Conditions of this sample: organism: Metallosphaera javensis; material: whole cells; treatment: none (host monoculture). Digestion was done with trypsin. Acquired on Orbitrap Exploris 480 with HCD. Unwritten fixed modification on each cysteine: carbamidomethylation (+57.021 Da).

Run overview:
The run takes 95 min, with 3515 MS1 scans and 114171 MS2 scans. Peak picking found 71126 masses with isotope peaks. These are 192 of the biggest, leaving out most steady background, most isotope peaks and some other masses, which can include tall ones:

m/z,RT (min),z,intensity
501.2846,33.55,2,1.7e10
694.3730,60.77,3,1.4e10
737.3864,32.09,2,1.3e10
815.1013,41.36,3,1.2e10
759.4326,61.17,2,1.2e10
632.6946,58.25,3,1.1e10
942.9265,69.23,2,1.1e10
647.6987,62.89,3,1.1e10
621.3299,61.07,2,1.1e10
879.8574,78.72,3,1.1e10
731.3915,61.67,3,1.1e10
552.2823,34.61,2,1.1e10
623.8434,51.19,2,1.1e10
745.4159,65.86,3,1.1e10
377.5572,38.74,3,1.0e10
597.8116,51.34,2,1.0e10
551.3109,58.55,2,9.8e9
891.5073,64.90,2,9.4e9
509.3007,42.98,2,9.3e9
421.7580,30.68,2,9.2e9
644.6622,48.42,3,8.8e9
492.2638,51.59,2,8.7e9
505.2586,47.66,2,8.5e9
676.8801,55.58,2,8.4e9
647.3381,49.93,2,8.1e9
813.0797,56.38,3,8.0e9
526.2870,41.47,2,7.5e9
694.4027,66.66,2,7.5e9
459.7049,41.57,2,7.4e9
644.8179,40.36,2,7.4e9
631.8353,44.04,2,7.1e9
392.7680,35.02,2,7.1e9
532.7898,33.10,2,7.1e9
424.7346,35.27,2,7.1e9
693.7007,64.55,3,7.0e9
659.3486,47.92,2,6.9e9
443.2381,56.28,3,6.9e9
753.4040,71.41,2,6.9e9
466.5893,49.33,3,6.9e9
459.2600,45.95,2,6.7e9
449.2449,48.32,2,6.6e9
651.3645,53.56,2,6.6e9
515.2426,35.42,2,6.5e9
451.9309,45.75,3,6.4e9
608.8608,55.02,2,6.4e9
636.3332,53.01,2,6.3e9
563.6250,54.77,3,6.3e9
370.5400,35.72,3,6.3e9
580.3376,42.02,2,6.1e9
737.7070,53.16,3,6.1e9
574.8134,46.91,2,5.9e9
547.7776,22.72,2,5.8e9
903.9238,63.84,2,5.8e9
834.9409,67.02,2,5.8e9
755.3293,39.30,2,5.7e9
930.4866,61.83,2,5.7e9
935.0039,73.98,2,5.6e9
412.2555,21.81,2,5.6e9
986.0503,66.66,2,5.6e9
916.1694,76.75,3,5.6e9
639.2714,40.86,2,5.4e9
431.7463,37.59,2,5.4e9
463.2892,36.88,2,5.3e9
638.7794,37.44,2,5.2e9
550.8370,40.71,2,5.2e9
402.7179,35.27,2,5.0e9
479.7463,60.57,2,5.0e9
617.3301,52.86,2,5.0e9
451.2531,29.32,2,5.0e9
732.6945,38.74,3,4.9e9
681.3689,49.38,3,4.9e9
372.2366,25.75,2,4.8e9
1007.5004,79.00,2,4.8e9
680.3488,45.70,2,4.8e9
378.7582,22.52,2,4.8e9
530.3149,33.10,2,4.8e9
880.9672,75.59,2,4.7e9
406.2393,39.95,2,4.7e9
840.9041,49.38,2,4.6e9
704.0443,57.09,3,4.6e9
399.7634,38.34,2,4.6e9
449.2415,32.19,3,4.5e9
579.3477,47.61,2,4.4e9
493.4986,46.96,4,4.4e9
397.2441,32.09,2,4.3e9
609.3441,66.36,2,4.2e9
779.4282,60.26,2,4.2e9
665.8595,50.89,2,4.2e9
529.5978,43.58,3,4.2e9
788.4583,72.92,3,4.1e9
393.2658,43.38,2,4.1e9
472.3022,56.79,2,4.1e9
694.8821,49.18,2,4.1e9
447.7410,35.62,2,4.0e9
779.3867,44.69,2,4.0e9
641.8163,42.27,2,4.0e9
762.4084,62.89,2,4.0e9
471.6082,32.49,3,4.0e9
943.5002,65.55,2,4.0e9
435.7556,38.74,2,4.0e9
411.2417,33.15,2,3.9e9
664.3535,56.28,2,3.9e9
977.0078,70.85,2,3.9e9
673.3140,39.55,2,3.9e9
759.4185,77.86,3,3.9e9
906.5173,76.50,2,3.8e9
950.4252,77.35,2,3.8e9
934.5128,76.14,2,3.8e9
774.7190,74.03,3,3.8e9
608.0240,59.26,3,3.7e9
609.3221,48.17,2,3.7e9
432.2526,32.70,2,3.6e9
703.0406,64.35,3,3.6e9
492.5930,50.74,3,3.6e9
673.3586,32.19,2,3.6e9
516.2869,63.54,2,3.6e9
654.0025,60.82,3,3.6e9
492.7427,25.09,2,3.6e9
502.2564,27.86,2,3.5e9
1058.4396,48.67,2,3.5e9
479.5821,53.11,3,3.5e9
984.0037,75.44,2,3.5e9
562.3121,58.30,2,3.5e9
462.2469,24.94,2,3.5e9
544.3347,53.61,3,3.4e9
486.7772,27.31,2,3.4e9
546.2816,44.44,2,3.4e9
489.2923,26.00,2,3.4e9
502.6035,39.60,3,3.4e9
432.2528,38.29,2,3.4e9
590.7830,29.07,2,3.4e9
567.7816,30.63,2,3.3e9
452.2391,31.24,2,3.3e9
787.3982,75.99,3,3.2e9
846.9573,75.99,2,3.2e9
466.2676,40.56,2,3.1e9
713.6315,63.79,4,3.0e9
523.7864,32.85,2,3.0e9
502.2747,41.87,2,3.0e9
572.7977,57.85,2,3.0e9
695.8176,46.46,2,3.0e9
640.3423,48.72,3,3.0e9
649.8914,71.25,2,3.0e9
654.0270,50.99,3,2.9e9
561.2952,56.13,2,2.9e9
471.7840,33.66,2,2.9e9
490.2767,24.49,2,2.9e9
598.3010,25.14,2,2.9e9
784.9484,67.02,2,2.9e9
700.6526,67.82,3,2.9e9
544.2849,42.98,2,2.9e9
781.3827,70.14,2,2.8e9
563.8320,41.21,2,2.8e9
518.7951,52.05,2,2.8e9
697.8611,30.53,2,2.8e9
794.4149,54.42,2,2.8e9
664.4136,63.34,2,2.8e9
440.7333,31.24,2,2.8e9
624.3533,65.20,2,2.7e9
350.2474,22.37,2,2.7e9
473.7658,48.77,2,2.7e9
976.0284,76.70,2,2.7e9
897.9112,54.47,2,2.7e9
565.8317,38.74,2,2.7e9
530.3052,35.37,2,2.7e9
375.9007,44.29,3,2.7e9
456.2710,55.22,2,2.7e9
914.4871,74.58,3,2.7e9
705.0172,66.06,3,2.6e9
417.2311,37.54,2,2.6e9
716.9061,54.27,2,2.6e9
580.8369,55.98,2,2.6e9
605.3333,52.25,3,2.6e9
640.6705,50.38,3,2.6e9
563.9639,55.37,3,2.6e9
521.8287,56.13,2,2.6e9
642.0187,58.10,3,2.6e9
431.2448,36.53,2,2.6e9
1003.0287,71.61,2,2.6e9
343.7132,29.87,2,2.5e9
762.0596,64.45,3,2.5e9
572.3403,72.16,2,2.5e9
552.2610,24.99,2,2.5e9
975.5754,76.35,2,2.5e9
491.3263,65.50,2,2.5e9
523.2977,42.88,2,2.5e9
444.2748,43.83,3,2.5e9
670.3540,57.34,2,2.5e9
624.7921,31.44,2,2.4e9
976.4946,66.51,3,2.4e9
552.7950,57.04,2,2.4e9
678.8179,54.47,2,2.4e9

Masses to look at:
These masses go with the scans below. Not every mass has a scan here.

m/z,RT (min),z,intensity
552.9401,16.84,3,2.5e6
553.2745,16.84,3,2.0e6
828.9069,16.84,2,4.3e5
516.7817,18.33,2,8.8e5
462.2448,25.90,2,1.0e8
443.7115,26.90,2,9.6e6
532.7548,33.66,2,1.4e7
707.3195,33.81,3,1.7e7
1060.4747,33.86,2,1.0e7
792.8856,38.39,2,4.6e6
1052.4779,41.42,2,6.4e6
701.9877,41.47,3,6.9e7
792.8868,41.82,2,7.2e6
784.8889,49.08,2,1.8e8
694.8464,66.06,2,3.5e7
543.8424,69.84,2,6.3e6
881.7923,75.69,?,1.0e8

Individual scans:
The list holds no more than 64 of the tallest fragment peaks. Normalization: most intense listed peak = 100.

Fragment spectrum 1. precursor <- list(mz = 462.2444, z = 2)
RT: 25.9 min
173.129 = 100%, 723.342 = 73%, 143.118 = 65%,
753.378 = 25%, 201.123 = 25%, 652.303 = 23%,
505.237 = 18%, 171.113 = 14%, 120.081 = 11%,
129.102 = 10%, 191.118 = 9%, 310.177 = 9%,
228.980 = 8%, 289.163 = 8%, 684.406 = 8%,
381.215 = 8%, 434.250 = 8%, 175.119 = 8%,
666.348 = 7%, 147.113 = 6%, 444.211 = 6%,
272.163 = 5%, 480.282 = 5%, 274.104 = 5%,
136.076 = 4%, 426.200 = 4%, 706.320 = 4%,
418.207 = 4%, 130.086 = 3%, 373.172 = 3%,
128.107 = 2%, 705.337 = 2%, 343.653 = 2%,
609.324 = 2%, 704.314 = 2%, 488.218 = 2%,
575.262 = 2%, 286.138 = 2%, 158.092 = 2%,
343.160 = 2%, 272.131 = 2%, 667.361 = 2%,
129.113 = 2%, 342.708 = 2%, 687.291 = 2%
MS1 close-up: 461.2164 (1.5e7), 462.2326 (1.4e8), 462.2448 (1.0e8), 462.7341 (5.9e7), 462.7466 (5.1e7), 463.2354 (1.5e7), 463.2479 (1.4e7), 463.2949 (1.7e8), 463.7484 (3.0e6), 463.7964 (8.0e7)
Proposed sequence: no confident match

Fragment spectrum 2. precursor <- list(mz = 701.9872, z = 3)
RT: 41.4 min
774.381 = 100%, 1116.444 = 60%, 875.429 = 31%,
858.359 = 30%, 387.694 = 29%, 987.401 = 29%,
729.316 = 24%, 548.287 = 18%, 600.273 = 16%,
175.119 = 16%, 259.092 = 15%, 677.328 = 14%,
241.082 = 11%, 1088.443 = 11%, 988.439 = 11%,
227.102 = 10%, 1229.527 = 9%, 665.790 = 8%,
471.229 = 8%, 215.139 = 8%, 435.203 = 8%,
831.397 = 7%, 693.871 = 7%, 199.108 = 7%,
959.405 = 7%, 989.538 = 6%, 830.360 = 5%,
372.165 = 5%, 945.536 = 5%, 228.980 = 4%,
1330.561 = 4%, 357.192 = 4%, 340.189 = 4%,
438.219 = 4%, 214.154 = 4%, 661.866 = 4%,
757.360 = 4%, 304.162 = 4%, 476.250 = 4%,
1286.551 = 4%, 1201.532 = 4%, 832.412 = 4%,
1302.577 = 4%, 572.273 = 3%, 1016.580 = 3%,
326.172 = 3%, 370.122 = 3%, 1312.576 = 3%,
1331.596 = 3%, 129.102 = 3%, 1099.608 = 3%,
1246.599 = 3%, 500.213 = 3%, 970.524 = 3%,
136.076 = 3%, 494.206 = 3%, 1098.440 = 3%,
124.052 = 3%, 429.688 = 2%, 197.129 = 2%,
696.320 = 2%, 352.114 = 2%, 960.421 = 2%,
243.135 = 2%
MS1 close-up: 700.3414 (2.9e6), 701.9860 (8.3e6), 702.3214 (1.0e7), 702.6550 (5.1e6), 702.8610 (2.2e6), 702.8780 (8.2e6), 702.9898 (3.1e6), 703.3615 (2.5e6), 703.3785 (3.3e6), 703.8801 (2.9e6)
Proposed sequence: RAENEEEEELTPELMER
Confidence in the match: very high
Assigned peaks:
mz,ion
175.119,y1
197.129,int LT-H2O
199.108,int TP
215.139,int LT
227.102,int PE
241.082,int EE-H2O
243.135,int EL
259.092,int EE
304.162,y2
340.189,int PEL
357.192,b3
387.694,y6^2+
435.203,y3
438.219,y7^2+
471.229,b4
494.206,b8^2+
548.287,y4
600.273,b5
665.790,b11^2+
677.328,y5
729.316,b6
757.360,y6-NH3
774.381,y6
830.360,a7
858.359,b7
875.429,y7
959.405,a8
987.401,b8
1088.443,a9
1098.440,b9-H2O
1116.444,b9
1201.532,a10
1229.527,b10
1246.599,y10
1312.576,b11-H2O

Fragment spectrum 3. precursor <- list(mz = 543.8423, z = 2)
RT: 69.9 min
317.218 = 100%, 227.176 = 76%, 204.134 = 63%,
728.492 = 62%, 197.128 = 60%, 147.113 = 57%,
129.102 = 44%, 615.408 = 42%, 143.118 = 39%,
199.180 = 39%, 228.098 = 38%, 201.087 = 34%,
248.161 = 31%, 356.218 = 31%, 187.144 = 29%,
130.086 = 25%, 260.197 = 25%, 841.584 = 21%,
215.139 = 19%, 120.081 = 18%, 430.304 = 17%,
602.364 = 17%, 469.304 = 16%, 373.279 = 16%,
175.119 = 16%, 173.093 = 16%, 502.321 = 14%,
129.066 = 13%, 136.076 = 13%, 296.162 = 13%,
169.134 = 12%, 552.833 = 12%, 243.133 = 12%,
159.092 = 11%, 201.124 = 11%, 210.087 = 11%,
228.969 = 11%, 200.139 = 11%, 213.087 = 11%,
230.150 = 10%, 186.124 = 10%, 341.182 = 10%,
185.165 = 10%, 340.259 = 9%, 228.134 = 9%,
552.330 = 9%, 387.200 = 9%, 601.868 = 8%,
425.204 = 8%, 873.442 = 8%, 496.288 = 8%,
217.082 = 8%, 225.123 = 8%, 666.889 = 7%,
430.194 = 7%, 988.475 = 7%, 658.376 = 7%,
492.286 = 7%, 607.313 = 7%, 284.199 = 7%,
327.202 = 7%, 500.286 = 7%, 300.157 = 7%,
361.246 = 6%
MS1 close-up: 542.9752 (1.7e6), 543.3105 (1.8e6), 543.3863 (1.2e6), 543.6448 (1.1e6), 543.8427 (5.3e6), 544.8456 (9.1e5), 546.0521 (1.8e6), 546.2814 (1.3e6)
Proposed sequence: GSTLLLELLK
Confidence in the match: very high
Assigned peaks:
mz,ion
129.102,y1-H2O
130.086,y1-NH3
147.113,y1
228.098,b3-H2O
260.197,y2
340.259,int LLL
341.182,b4-H2O
356.218,int LLE
373.279,y3
469.304,int LLLE
502.321,y4
615.408,y5
728.492,y6
841.584,y7

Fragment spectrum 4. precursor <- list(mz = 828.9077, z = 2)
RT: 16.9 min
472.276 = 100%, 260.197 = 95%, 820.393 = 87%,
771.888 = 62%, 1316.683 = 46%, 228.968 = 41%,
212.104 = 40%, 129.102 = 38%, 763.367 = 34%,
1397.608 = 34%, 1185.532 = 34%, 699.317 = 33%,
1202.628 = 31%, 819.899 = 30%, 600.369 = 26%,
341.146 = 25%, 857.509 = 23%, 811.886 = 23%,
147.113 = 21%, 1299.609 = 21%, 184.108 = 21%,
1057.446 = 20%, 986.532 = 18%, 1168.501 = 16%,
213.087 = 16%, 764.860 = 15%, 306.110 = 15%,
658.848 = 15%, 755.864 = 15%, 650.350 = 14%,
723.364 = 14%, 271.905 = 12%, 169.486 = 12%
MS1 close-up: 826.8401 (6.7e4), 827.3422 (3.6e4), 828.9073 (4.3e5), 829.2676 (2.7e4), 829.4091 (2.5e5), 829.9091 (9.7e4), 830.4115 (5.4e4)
Proposed sequence: NPENSEEEKKPDIK
Confidence in the match: very high
Assigned peaks:
mz,ion
129.102,y1-H2O
147.113,y1
184.108,a2
212.104,b2
213.087,int PD
260.197,y2
341.146,b3
472.276,y4
600.369,y5
658.848,y11^2+
699.317,b12^2+
723.364,y12^2+
755.864,b13^2+
763.367,y13-NH3^2+
771.888,y13^2+
819.899,parent-H2O^2+
820.393,parent-NH3^2+
857.509,y7
1057.446,b9
1168.501,b10-NH3
1185.532,b10
1202.628,y10
1316.683,y11
1397.608,b12

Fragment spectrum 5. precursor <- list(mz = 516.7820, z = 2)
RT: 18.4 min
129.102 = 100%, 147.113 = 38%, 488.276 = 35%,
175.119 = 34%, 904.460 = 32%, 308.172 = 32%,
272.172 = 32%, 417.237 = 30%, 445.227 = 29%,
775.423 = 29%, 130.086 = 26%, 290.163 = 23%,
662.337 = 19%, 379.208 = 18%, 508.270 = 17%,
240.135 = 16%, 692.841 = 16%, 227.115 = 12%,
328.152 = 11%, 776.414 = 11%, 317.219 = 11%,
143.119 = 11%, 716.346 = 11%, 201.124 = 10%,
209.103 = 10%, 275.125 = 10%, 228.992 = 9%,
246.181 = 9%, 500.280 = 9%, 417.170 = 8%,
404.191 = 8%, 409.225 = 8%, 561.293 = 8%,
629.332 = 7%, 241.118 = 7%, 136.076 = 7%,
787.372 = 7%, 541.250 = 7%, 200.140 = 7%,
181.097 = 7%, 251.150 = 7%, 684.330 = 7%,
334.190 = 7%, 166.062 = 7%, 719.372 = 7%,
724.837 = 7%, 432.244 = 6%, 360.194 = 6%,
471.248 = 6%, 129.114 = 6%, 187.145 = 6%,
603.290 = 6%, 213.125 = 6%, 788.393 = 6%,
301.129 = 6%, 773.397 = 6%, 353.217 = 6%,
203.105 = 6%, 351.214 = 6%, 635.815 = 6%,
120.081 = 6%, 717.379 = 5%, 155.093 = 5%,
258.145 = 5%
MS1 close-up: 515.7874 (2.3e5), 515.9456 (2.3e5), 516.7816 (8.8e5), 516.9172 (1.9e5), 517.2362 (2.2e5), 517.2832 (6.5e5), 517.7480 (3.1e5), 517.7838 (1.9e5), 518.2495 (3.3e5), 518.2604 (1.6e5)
Proposed sequence: KEITEDAVK
Confidence in the match: very high
Assigned peaks:
mz,ion
129.102,y1-H2O
130.086,y1-NH3
147.113,y1
240.135,b2-H2O
241.118,b2-NH3
246.181,y2
258.145,b2
317.219,y3
353.217,b3-H2O
379.208,y7-H2O^2+
432.244,y4
508.270,parent-NH3^2+
561.293,y5
662.337,y6
716.346,b6
775.423,y7
904.460,y8

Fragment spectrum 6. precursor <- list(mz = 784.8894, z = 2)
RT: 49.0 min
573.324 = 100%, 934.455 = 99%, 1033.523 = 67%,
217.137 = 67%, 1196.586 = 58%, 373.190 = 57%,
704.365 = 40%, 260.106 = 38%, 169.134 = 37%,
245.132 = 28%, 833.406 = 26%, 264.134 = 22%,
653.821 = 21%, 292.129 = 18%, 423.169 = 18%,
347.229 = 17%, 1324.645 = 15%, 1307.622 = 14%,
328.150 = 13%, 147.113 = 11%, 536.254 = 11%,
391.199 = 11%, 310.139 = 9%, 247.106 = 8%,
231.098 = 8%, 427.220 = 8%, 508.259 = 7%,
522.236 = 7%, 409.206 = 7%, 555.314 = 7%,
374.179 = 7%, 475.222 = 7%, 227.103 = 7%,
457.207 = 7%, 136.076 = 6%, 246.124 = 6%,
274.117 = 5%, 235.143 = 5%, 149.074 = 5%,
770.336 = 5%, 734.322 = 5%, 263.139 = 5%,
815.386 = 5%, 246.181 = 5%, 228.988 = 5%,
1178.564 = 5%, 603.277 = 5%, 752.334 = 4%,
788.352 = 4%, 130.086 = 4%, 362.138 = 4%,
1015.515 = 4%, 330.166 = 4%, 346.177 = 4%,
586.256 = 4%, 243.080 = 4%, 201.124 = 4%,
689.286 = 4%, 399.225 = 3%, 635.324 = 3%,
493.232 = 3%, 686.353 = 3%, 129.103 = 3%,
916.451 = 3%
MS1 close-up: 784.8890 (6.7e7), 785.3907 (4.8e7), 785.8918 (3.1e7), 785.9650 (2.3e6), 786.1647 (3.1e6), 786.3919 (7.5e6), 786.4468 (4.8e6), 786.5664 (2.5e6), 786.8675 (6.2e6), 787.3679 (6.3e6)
Proposed sequence: IMQYVTEMPETVK
Confidence in the match: very high
Assigned peaks:
mz,ion
129.103,y1-H2O
130.086,y1-NH3
136.076,imm(Y)
147.113,y1
201.124,int VT
217.137,a2
227.103,int PE
231.098,int TE
235.143,int YV-CO
245.132,b2
246.181,y2
260.106,int MQ
263.139,int YV
264.134,int QY-CO
292.129,int QY
310.139,int PET-H2O
328.150,int PET
330.166,int VTE
347.229,y3
362.138,int TEM
373.190,b3
391.199,int QYV
423.169,int MQY
427.220,int PETV
493.232,int YVTE
508.259,y9-H2O^2+
522.236,int MQYV
536.254,b4
555.314,y5-H2O
573.324,y5
635.324,b5
653.821,y11-H2O^2+
686.353,y6-H2O
704.365,y6
833.406,y7
916.451,y8-H2O
934.455,y8
1015.515,y9-H2O
1033.523,y9
1196.586,y10
1307.622,y11-NH3
1324.645,y11

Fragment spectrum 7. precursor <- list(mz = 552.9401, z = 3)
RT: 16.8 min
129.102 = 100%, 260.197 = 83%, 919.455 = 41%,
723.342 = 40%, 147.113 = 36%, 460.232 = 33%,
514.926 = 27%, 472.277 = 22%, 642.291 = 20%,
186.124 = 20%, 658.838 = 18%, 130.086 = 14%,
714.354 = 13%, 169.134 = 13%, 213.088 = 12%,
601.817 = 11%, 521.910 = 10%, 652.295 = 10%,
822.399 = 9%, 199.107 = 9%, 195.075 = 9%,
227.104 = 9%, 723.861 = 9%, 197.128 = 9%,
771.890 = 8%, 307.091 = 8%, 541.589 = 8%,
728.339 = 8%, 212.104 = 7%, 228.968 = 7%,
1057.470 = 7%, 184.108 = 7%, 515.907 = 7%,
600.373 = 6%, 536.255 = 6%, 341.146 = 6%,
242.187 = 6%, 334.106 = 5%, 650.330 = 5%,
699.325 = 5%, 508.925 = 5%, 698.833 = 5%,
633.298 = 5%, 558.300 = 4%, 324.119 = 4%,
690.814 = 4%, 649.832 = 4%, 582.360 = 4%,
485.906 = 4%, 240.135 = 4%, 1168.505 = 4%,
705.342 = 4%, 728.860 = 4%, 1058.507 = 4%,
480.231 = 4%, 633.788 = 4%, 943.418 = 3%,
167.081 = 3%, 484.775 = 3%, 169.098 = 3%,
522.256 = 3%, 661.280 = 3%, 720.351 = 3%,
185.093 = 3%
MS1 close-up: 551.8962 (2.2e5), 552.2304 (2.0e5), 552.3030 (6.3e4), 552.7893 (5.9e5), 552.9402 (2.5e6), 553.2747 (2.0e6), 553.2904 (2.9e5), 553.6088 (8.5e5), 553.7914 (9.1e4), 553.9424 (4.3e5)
The same neutral mass as scan 4, in a different charge state and at about the same time. The peaks in common include that scan's b2, b3, y1, y2, y4, y5, y11^2+ and y13^2+.
Proposed sequence: NPENSEEEKKPDIK
Confidence in the match: very high
Assigned peaks:
mz,ion
129.102,y1-H2O
130.086,y1-NH3
147.113,y1
184.108,a2
195.075,b2-NH3
212.104,b2
242.187,y2-H2O
260.197,y2
324.119,b3-NH3
341.146,b3
472.277,y4
484.775,y8-H2O^2+
514.926,y13^3+
558.300,y9^2+
582.360,y5-H2O
600.373,y5
601.817,y10^2+
649.832,y11-H2O^2+
650.330,y11-NH3^2+
658.838,y11^2+
714.354,y12-H2O^2+
771.890,y13^2+
1168.505,b10-NH3

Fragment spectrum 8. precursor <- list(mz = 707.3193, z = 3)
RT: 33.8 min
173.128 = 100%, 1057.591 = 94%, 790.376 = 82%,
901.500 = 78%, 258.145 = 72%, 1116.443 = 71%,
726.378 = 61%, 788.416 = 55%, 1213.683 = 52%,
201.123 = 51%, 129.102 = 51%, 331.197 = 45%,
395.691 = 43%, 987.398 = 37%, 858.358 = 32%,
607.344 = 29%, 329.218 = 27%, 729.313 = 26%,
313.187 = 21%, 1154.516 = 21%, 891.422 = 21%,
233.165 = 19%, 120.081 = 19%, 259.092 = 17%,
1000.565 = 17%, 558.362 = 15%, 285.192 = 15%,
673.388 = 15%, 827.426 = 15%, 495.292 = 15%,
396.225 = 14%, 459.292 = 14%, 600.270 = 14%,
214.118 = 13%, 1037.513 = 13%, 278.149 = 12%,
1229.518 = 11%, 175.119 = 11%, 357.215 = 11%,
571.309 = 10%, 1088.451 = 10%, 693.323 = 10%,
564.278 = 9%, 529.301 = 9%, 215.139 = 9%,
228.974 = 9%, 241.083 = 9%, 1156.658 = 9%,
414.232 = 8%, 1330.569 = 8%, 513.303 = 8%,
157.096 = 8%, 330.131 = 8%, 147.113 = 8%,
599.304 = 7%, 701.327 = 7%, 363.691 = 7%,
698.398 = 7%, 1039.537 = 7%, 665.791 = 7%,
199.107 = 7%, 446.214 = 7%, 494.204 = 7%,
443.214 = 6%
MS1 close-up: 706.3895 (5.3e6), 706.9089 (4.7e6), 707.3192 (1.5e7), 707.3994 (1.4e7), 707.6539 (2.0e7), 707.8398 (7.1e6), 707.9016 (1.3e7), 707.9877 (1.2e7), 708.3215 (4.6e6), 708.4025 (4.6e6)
Against scan 2, the neutral mass is about 16.00 Da heavier. The peaks in common include scan 2's b6, b7, b8, b8^2+, b9, b10, b11^2+ and y1. Shifted by that mass, divided by the ion's charge: scan 2's y4 to 564.278, y5 to 693.323, y6 to 790.376, y6^2+ to 395.691, y7 to 891.422.
Proposed sequence: RAENEEEEELTPELM(ox)ER
Confidence in the match: very high
Assigned peaks:
mz,ion
175.119,y1
363.691,y6-CH4SO^2+
395.691,y6^2+
446.214,y7^2+
494.204,b8^2+
564.278,y4
600.270,b5
665.791,b11^2+
693.323,y5
726.378,y6-CH4SO
729.313,b6
790.376,y6
827.426,y7-CH4SO
858.358,b7
891.422,y7
987.398,b8
1088.451,a9
1116.443,b9
1229.518,b10
1330.569,b11
Probable co-eluting peptide: TVGVGVINDVKPSK [z=2] - y1 147.113, b2 201.123, b3 258.145, y3 331.197, b4 357.215, b5 414.232, y4 459.292, b6 513.303, y5 558.362, y6 673.388

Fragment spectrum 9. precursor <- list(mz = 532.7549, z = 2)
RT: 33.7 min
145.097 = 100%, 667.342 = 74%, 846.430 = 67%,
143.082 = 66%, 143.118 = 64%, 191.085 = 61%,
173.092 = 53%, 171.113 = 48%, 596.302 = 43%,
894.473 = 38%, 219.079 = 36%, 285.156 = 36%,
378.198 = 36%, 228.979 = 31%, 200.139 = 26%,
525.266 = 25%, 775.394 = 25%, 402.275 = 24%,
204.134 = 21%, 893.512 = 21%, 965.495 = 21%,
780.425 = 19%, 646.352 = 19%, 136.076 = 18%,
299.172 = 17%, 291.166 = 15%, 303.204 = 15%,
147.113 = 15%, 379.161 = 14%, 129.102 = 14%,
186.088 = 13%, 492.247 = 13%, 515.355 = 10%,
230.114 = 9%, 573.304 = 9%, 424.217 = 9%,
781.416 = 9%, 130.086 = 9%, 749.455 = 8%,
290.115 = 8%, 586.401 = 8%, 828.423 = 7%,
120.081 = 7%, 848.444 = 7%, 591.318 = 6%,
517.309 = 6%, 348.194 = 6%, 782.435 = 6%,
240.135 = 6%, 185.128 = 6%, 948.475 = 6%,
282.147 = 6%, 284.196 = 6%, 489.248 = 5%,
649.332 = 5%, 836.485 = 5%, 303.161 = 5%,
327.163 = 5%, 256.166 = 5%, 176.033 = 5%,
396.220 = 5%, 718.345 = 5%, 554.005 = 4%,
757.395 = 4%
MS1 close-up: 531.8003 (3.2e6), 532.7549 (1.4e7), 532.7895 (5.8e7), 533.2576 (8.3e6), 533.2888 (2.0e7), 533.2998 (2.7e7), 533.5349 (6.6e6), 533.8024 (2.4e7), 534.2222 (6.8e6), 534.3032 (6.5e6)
Proposed sequence: SMAEEDRVK
Confidence in the match: very high
Assigned peaks:
mz,ion
129.102,y1-H2O
130.086,y1-NH3
147.113,y1
191.085,a2
219.079,b2
290.115,b3
517.309,y4
646.352,y5
775.394,y6
828.423,y7-H2O
846.430,y7

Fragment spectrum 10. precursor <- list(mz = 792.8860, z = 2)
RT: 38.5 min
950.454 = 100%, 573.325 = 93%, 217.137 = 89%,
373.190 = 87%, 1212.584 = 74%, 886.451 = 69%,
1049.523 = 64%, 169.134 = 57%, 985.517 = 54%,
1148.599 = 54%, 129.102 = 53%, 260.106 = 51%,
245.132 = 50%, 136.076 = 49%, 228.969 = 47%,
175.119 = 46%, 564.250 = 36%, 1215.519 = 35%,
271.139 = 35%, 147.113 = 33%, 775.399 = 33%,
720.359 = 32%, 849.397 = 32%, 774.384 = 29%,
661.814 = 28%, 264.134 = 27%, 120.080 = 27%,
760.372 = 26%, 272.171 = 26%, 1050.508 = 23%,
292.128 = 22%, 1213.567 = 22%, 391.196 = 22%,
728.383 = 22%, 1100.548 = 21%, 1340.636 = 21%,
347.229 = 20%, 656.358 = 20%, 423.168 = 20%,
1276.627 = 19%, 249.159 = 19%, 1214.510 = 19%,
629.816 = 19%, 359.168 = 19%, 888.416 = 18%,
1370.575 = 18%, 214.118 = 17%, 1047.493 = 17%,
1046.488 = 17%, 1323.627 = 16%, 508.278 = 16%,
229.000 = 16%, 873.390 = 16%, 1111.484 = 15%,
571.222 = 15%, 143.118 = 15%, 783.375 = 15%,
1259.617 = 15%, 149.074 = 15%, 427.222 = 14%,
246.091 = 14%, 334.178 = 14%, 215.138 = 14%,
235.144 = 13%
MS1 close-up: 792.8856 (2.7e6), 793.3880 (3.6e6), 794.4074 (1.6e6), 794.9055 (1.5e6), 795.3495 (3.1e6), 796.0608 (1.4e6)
Compared with scan 6, the neutral mass is about 15.99 Da heavier. Recurring here: that scan's b2, b3, y1, y3 and y5. Moved by the same mass: scan 6's y6 to 720.359, y7 to 849.397, y8 to 950.454, y9 to 1049.523, y10 to 1212.584.
Proposed sequence: IMQYVTEM(ox)PETVK
Confidence in the match: very high
Assigned peaks:
mz,ion
129.102,y1-H2O
136.076,imm(Y)
147.113,y1
217.137,a2
245.132,b2
347.229,y3
373.190,b3
391.196,int QYV
423.168,int MQY
427.222,int PETV
573.325,y5
656.358,y6-CH4SO
661.814,y11-H2O^2+
720.359,y6
849.397,y7
886.451,y8-CH4SO
950.454,y8
985.517,y9-CH4SO
1049.523,y9
1212.584,y10
1323.627,y11-NH3
1340.636,y11

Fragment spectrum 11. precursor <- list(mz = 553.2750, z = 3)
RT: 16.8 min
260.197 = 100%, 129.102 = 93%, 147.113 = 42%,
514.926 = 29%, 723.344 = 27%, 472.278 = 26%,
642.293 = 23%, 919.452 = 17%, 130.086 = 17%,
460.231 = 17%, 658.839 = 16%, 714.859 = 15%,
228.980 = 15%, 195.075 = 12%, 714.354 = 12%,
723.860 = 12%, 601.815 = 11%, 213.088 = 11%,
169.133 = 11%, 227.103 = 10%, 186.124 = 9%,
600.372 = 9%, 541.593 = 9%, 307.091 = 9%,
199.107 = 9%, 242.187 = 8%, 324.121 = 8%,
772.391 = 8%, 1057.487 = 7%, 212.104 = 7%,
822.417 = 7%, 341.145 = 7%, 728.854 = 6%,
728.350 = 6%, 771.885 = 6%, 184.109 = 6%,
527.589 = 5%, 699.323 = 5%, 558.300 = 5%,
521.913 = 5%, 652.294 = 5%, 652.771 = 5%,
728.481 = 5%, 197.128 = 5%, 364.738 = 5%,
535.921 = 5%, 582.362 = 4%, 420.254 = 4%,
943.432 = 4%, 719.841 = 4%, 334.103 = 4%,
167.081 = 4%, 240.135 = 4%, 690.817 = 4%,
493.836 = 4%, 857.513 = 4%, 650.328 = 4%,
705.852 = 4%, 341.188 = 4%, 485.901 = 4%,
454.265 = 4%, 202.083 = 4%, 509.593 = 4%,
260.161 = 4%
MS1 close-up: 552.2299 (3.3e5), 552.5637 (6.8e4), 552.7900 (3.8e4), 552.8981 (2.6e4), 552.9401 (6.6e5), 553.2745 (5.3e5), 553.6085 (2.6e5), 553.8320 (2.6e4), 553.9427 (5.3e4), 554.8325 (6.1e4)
Proposed sequence: NPENSEEEKKPDIK via the M+1 peak
Confidence in the match: very high
Assigned peaks:
mz,ion
129.102,y1-H2O
130.086,y1-NH3
147.113,y1
184.109,a2
195.075,b2-NH3
199.107,int PE-CO
202.083,int NS
212.104,b2
213.088,int PD
227.103,int PE
242.187,y2-H2O
260.197,y2
324.121,b3-NH3
341.145,b3
364.738,y6^2+
420.254,y7-H2O^2+
454.265,y4-H2O
472.278,y4
514.926,y13^3+
558.300,y9^2+
582.362,y5-H2O
600.372,y5
601.815,y10^2+
650.328,y11-NH3^2+
658.839,y11^2+
714.354,y12-H2O^2+
714.859,y12-H2O^2+ isotope
771.885,y13^2+
772.391,y13^2+ isotope
857.513,y7

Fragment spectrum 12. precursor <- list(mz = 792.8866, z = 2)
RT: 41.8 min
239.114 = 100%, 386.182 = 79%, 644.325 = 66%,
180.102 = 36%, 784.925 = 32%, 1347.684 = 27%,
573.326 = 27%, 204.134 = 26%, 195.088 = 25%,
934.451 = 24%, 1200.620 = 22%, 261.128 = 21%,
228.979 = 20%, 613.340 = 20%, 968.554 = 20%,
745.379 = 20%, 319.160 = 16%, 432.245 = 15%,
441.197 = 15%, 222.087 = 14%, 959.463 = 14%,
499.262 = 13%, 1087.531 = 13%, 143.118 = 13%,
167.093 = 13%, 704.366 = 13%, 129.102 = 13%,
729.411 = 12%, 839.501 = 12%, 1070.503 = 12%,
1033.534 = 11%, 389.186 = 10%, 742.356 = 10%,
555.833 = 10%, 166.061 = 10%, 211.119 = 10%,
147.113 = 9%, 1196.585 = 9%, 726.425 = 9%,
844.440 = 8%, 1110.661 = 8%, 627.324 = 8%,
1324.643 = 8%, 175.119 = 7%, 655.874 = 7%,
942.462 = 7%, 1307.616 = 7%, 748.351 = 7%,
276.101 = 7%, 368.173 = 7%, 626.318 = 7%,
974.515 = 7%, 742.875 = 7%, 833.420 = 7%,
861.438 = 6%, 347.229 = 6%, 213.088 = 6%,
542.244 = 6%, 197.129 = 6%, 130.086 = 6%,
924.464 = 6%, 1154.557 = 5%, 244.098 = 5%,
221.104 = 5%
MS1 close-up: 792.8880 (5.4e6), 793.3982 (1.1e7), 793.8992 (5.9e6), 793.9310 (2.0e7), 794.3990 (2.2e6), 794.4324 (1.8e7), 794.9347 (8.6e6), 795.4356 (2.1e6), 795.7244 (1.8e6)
Same precursor as scan 10, but 3 min later. A modification may sit on another residue here, which would move the fragments between the two sites. Recurring here: scan 10's y1, y3 and y5.
Proposed sequence: IM(ox)QYVTEMPETVK
Confidence in the match: very high
Assigned peaks:
mz,ion
129.102,y1-H2O
130.086,y1-NH3
147.113,y1
197.129,b2-CH4SO
261.128,b2
347.229,y3
389.186,b3
573.326,y5
704.366,y6
833.420,y7
934.451,y8
1033.534,y9
1196.585,y10
1307.616,y11-NH3
1324.643,y11

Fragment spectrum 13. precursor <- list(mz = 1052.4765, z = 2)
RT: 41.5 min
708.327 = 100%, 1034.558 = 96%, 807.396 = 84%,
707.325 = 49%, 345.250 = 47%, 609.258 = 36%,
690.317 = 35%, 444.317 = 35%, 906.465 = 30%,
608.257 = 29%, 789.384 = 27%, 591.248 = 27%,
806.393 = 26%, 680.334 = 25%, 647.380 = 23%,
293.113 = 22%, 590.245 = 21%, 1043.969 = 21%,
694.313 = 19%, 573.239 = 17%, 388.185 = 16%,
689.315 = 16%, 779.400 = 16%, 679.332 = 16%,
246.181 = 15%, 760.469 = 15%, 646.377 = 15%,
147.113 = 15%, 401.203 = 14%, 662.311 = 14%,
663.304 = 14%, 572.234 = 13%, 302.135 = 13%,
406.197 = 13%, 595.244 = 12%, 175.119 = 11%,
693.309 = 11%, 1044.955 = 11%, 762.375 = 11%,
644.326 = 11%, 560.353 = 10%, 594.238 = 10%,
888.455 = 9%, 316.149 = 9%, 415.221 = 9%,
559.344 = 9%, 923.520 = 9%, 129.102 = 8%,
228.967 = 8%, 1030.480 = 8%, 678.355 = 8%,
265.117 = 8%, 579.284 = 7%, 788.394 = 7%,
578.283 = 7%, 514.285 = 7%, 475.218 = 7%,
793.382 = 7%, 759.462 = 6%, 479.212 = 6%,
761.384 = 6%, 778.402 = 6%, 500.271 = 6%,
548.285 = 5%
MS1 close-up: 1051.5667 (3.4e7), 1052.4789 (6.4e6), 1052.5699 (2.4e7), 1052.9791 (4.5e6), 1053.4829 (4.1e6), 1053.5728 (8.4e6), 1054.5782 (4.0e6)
Proposed sequence: RAENEEEEELTPELMER
Confidence in the match: low
Assigned peaks:
mz,ion
175.119,y1
548.285,y4
679.332,y11-H2O^2+
1043.969,parent-NH3^2+

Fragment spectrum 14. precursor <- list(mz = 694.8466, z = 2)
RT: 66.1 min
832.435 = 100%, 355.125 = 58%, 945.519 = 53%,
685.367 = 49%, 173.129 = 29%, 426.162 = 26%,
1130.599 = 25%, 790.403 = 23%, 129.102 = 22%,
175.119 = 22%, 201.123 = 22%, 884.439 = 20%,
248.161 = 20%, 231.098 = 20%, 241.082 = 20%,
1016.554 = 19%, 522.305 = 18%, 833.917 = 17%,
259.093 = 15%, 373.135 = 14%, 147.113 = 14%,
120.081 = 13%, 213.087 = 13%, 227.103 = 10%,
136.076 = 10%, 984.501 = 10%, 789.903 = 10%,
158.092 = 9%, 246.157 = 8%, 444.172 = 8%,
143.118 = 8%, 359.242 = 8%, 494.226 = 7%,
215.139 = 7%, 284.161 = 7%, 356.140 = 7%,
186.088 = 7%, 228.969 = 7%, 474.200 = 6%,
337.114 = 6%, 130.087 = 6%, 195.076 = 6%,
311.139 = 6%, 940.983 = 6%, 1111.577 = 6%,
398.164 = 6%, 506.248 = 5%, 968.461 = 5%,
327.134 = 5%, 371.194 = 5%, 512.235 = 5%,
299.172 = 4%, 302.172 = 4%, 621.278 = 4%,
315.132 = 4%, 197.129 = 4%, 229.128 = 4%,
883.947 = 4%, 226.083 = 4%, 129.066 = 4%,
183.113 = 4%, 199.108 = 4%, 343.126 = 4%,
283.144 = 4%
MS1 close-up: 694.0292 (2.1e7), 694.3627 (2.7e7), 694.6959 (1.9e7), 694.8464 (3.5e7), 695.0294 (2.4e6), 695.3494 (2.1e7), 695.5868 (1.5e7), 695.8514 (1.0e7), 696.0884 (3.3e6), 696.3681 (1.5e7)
Proposed sequence: EENALFYYLAR
Confidence in the match: very high
Assigned peaks:
mz,ion
120.081,imm(F)
136.076,imm(Y)
158.092,y1-NH3
175.119,y1
186.088,int NA
229.128,y2-NH3
231.098,a2
241.082,b2-H2O
246.157,y2
259.093,b2
283.144,int FY-CO
299.172,int NAL
311.139,int FY
315.132,int ENA
327.134,int YY
355.125,b3-H2O
359.242,y3
373.135,b3
426.162,b4-H2O
444.172,b4
474.200,int FYY
522.305,y4
685.367,y5
832.435,y6
945.519,y7
1016.554,y8
1130.599,y9

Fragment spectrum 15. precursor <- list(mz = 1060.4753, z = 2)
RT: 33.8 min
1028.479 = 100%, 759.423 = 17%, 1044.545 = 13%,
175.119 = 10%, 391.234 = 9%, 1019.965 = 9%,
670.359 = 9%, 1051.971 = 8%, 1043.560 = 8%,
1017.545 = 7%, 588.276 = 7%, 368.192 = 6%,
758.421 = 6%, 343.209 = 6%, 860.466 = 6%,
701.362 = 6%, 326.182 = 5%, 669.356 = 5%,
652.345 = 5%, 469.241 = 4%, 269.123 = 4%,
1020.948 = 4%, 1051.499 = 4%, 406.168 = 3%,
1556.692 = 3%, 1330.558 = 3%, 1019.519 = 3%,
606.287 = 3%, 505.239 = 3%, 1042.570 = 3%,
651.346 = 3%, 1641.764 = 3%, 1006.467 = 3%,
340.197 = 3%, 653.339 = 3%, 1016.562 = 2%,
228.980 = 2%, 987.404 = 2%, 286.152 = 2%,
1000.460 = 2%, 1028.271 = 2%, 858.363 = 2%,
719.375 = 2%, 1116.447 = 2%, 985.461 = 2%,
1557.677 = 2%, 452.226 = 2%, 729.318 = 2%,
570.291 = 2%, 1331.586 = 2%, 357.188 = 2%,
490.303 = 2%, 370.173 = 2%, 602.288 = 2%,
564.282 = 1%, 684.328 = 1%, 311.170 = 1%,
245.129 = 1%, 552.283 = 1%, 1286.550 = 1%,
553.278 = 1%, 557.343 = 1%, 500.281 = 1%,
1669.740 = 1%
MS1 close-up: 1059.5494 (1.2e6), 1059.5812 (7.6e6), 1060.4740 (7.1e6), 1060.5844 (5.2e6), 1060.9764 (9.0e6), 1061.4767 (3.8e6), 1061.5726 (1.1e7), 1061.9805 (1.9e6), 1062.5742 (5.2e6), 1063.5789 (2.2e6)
The same neutral mass as scan 8, in a different charge state and at about the same time. Shared peaks include that scan's b6, b7, b8, b9, b11, y1 and y4.
Proposed sequence: RAENEEEEELTPELM(ox)ER
Confidence in the match: high
Assigned peaks:
mz,ion
175.119,y1
286.152,y2-H2O
357.188,b3
500.281,y4-CH4SO
564.282,y4
729.318,b6
858.363,b7
987.404,b8
1028.479,parent-CH4SO^2+
1051.971,parent-NH3^2+
1116.447,b9
1330.558,b11
1556.692,b13
1641.764,a14
1669.740,b14

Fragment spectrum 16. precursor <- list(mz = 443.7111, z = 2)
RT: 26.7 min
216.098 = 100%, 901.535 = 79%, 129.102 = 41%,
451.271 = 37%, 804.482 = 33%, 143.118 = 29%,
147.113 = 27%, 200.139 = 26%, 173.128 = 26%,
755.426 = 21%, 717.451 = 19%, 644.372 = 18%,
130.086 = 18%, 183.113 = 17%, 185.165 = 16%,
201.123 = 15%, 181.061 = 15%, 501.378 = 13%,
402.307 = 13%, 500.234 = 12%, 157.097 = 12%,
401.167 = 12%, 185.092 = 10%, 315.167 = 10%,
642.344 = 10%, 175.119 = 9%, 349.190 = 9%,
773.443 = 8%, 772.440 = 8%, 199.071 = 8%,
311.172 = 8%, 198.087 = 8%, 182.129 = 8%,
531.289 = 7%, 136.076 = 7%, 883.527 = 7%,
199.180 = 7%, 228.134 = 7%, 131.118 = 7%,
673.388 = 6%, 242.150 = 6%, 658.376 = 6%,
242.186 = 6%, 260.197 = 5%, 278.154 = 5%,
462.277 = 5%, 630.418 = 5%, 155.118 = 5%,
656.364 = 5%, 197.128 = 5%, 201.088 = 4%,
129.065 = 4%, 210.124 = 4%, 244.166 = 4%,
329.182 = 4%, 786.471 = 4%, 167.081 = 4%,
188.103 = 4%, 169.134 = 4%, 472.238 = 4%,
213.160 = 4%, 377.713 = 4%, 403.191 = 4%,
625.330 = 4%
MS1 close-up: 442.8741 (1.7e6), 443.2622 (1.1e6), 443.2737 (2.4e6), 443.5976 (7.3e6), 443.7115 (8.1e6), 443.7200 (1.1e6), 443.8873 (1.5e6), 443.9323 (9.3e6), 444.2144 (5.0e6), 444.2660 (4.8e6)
Proposed sequence: M(ox)NYIAMK
Confidence in the match: high
Assigned peaks:
mz,ion
129.102,y1-H2O
130.086,y1-NH3
136.076,imm(Y)
147.113,y1
198.087,b2-CH4SO
278.154,y2
349.190,y3
462.277,y4

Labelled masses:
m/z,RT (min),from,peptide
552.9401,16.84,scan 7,NPENSEEEKKPDIK
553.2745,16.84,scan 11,NPENSEEEKKPDIK via the M+1 peak
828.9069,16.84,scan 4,NPENSEEEKKPDIK
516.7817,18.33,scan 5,KEITEDAVK
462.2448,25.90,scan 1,no label
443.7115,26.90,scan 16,M(ox)NYIAMK
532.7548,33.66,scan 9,SMAEEDRVK
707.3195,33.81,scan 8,RAENEEEEELTPELM(ox)ER
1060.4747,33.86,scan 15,RAENEEEEELTPELM(ox)ER
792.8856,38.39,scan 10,IMQYVTEM(ox)PETVK
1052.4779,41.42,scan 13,RAENEEEEELTPELMER (uncertain)
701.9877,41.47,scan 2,RAENEEEEELTPELMER
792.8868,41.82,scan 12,IM(ox)QYVTEMPETVK
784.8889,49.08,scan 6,IMQYVTEMPETVK
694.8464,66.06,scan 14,EENALFYYLAR
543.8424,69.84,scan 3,GSTLLLELLK
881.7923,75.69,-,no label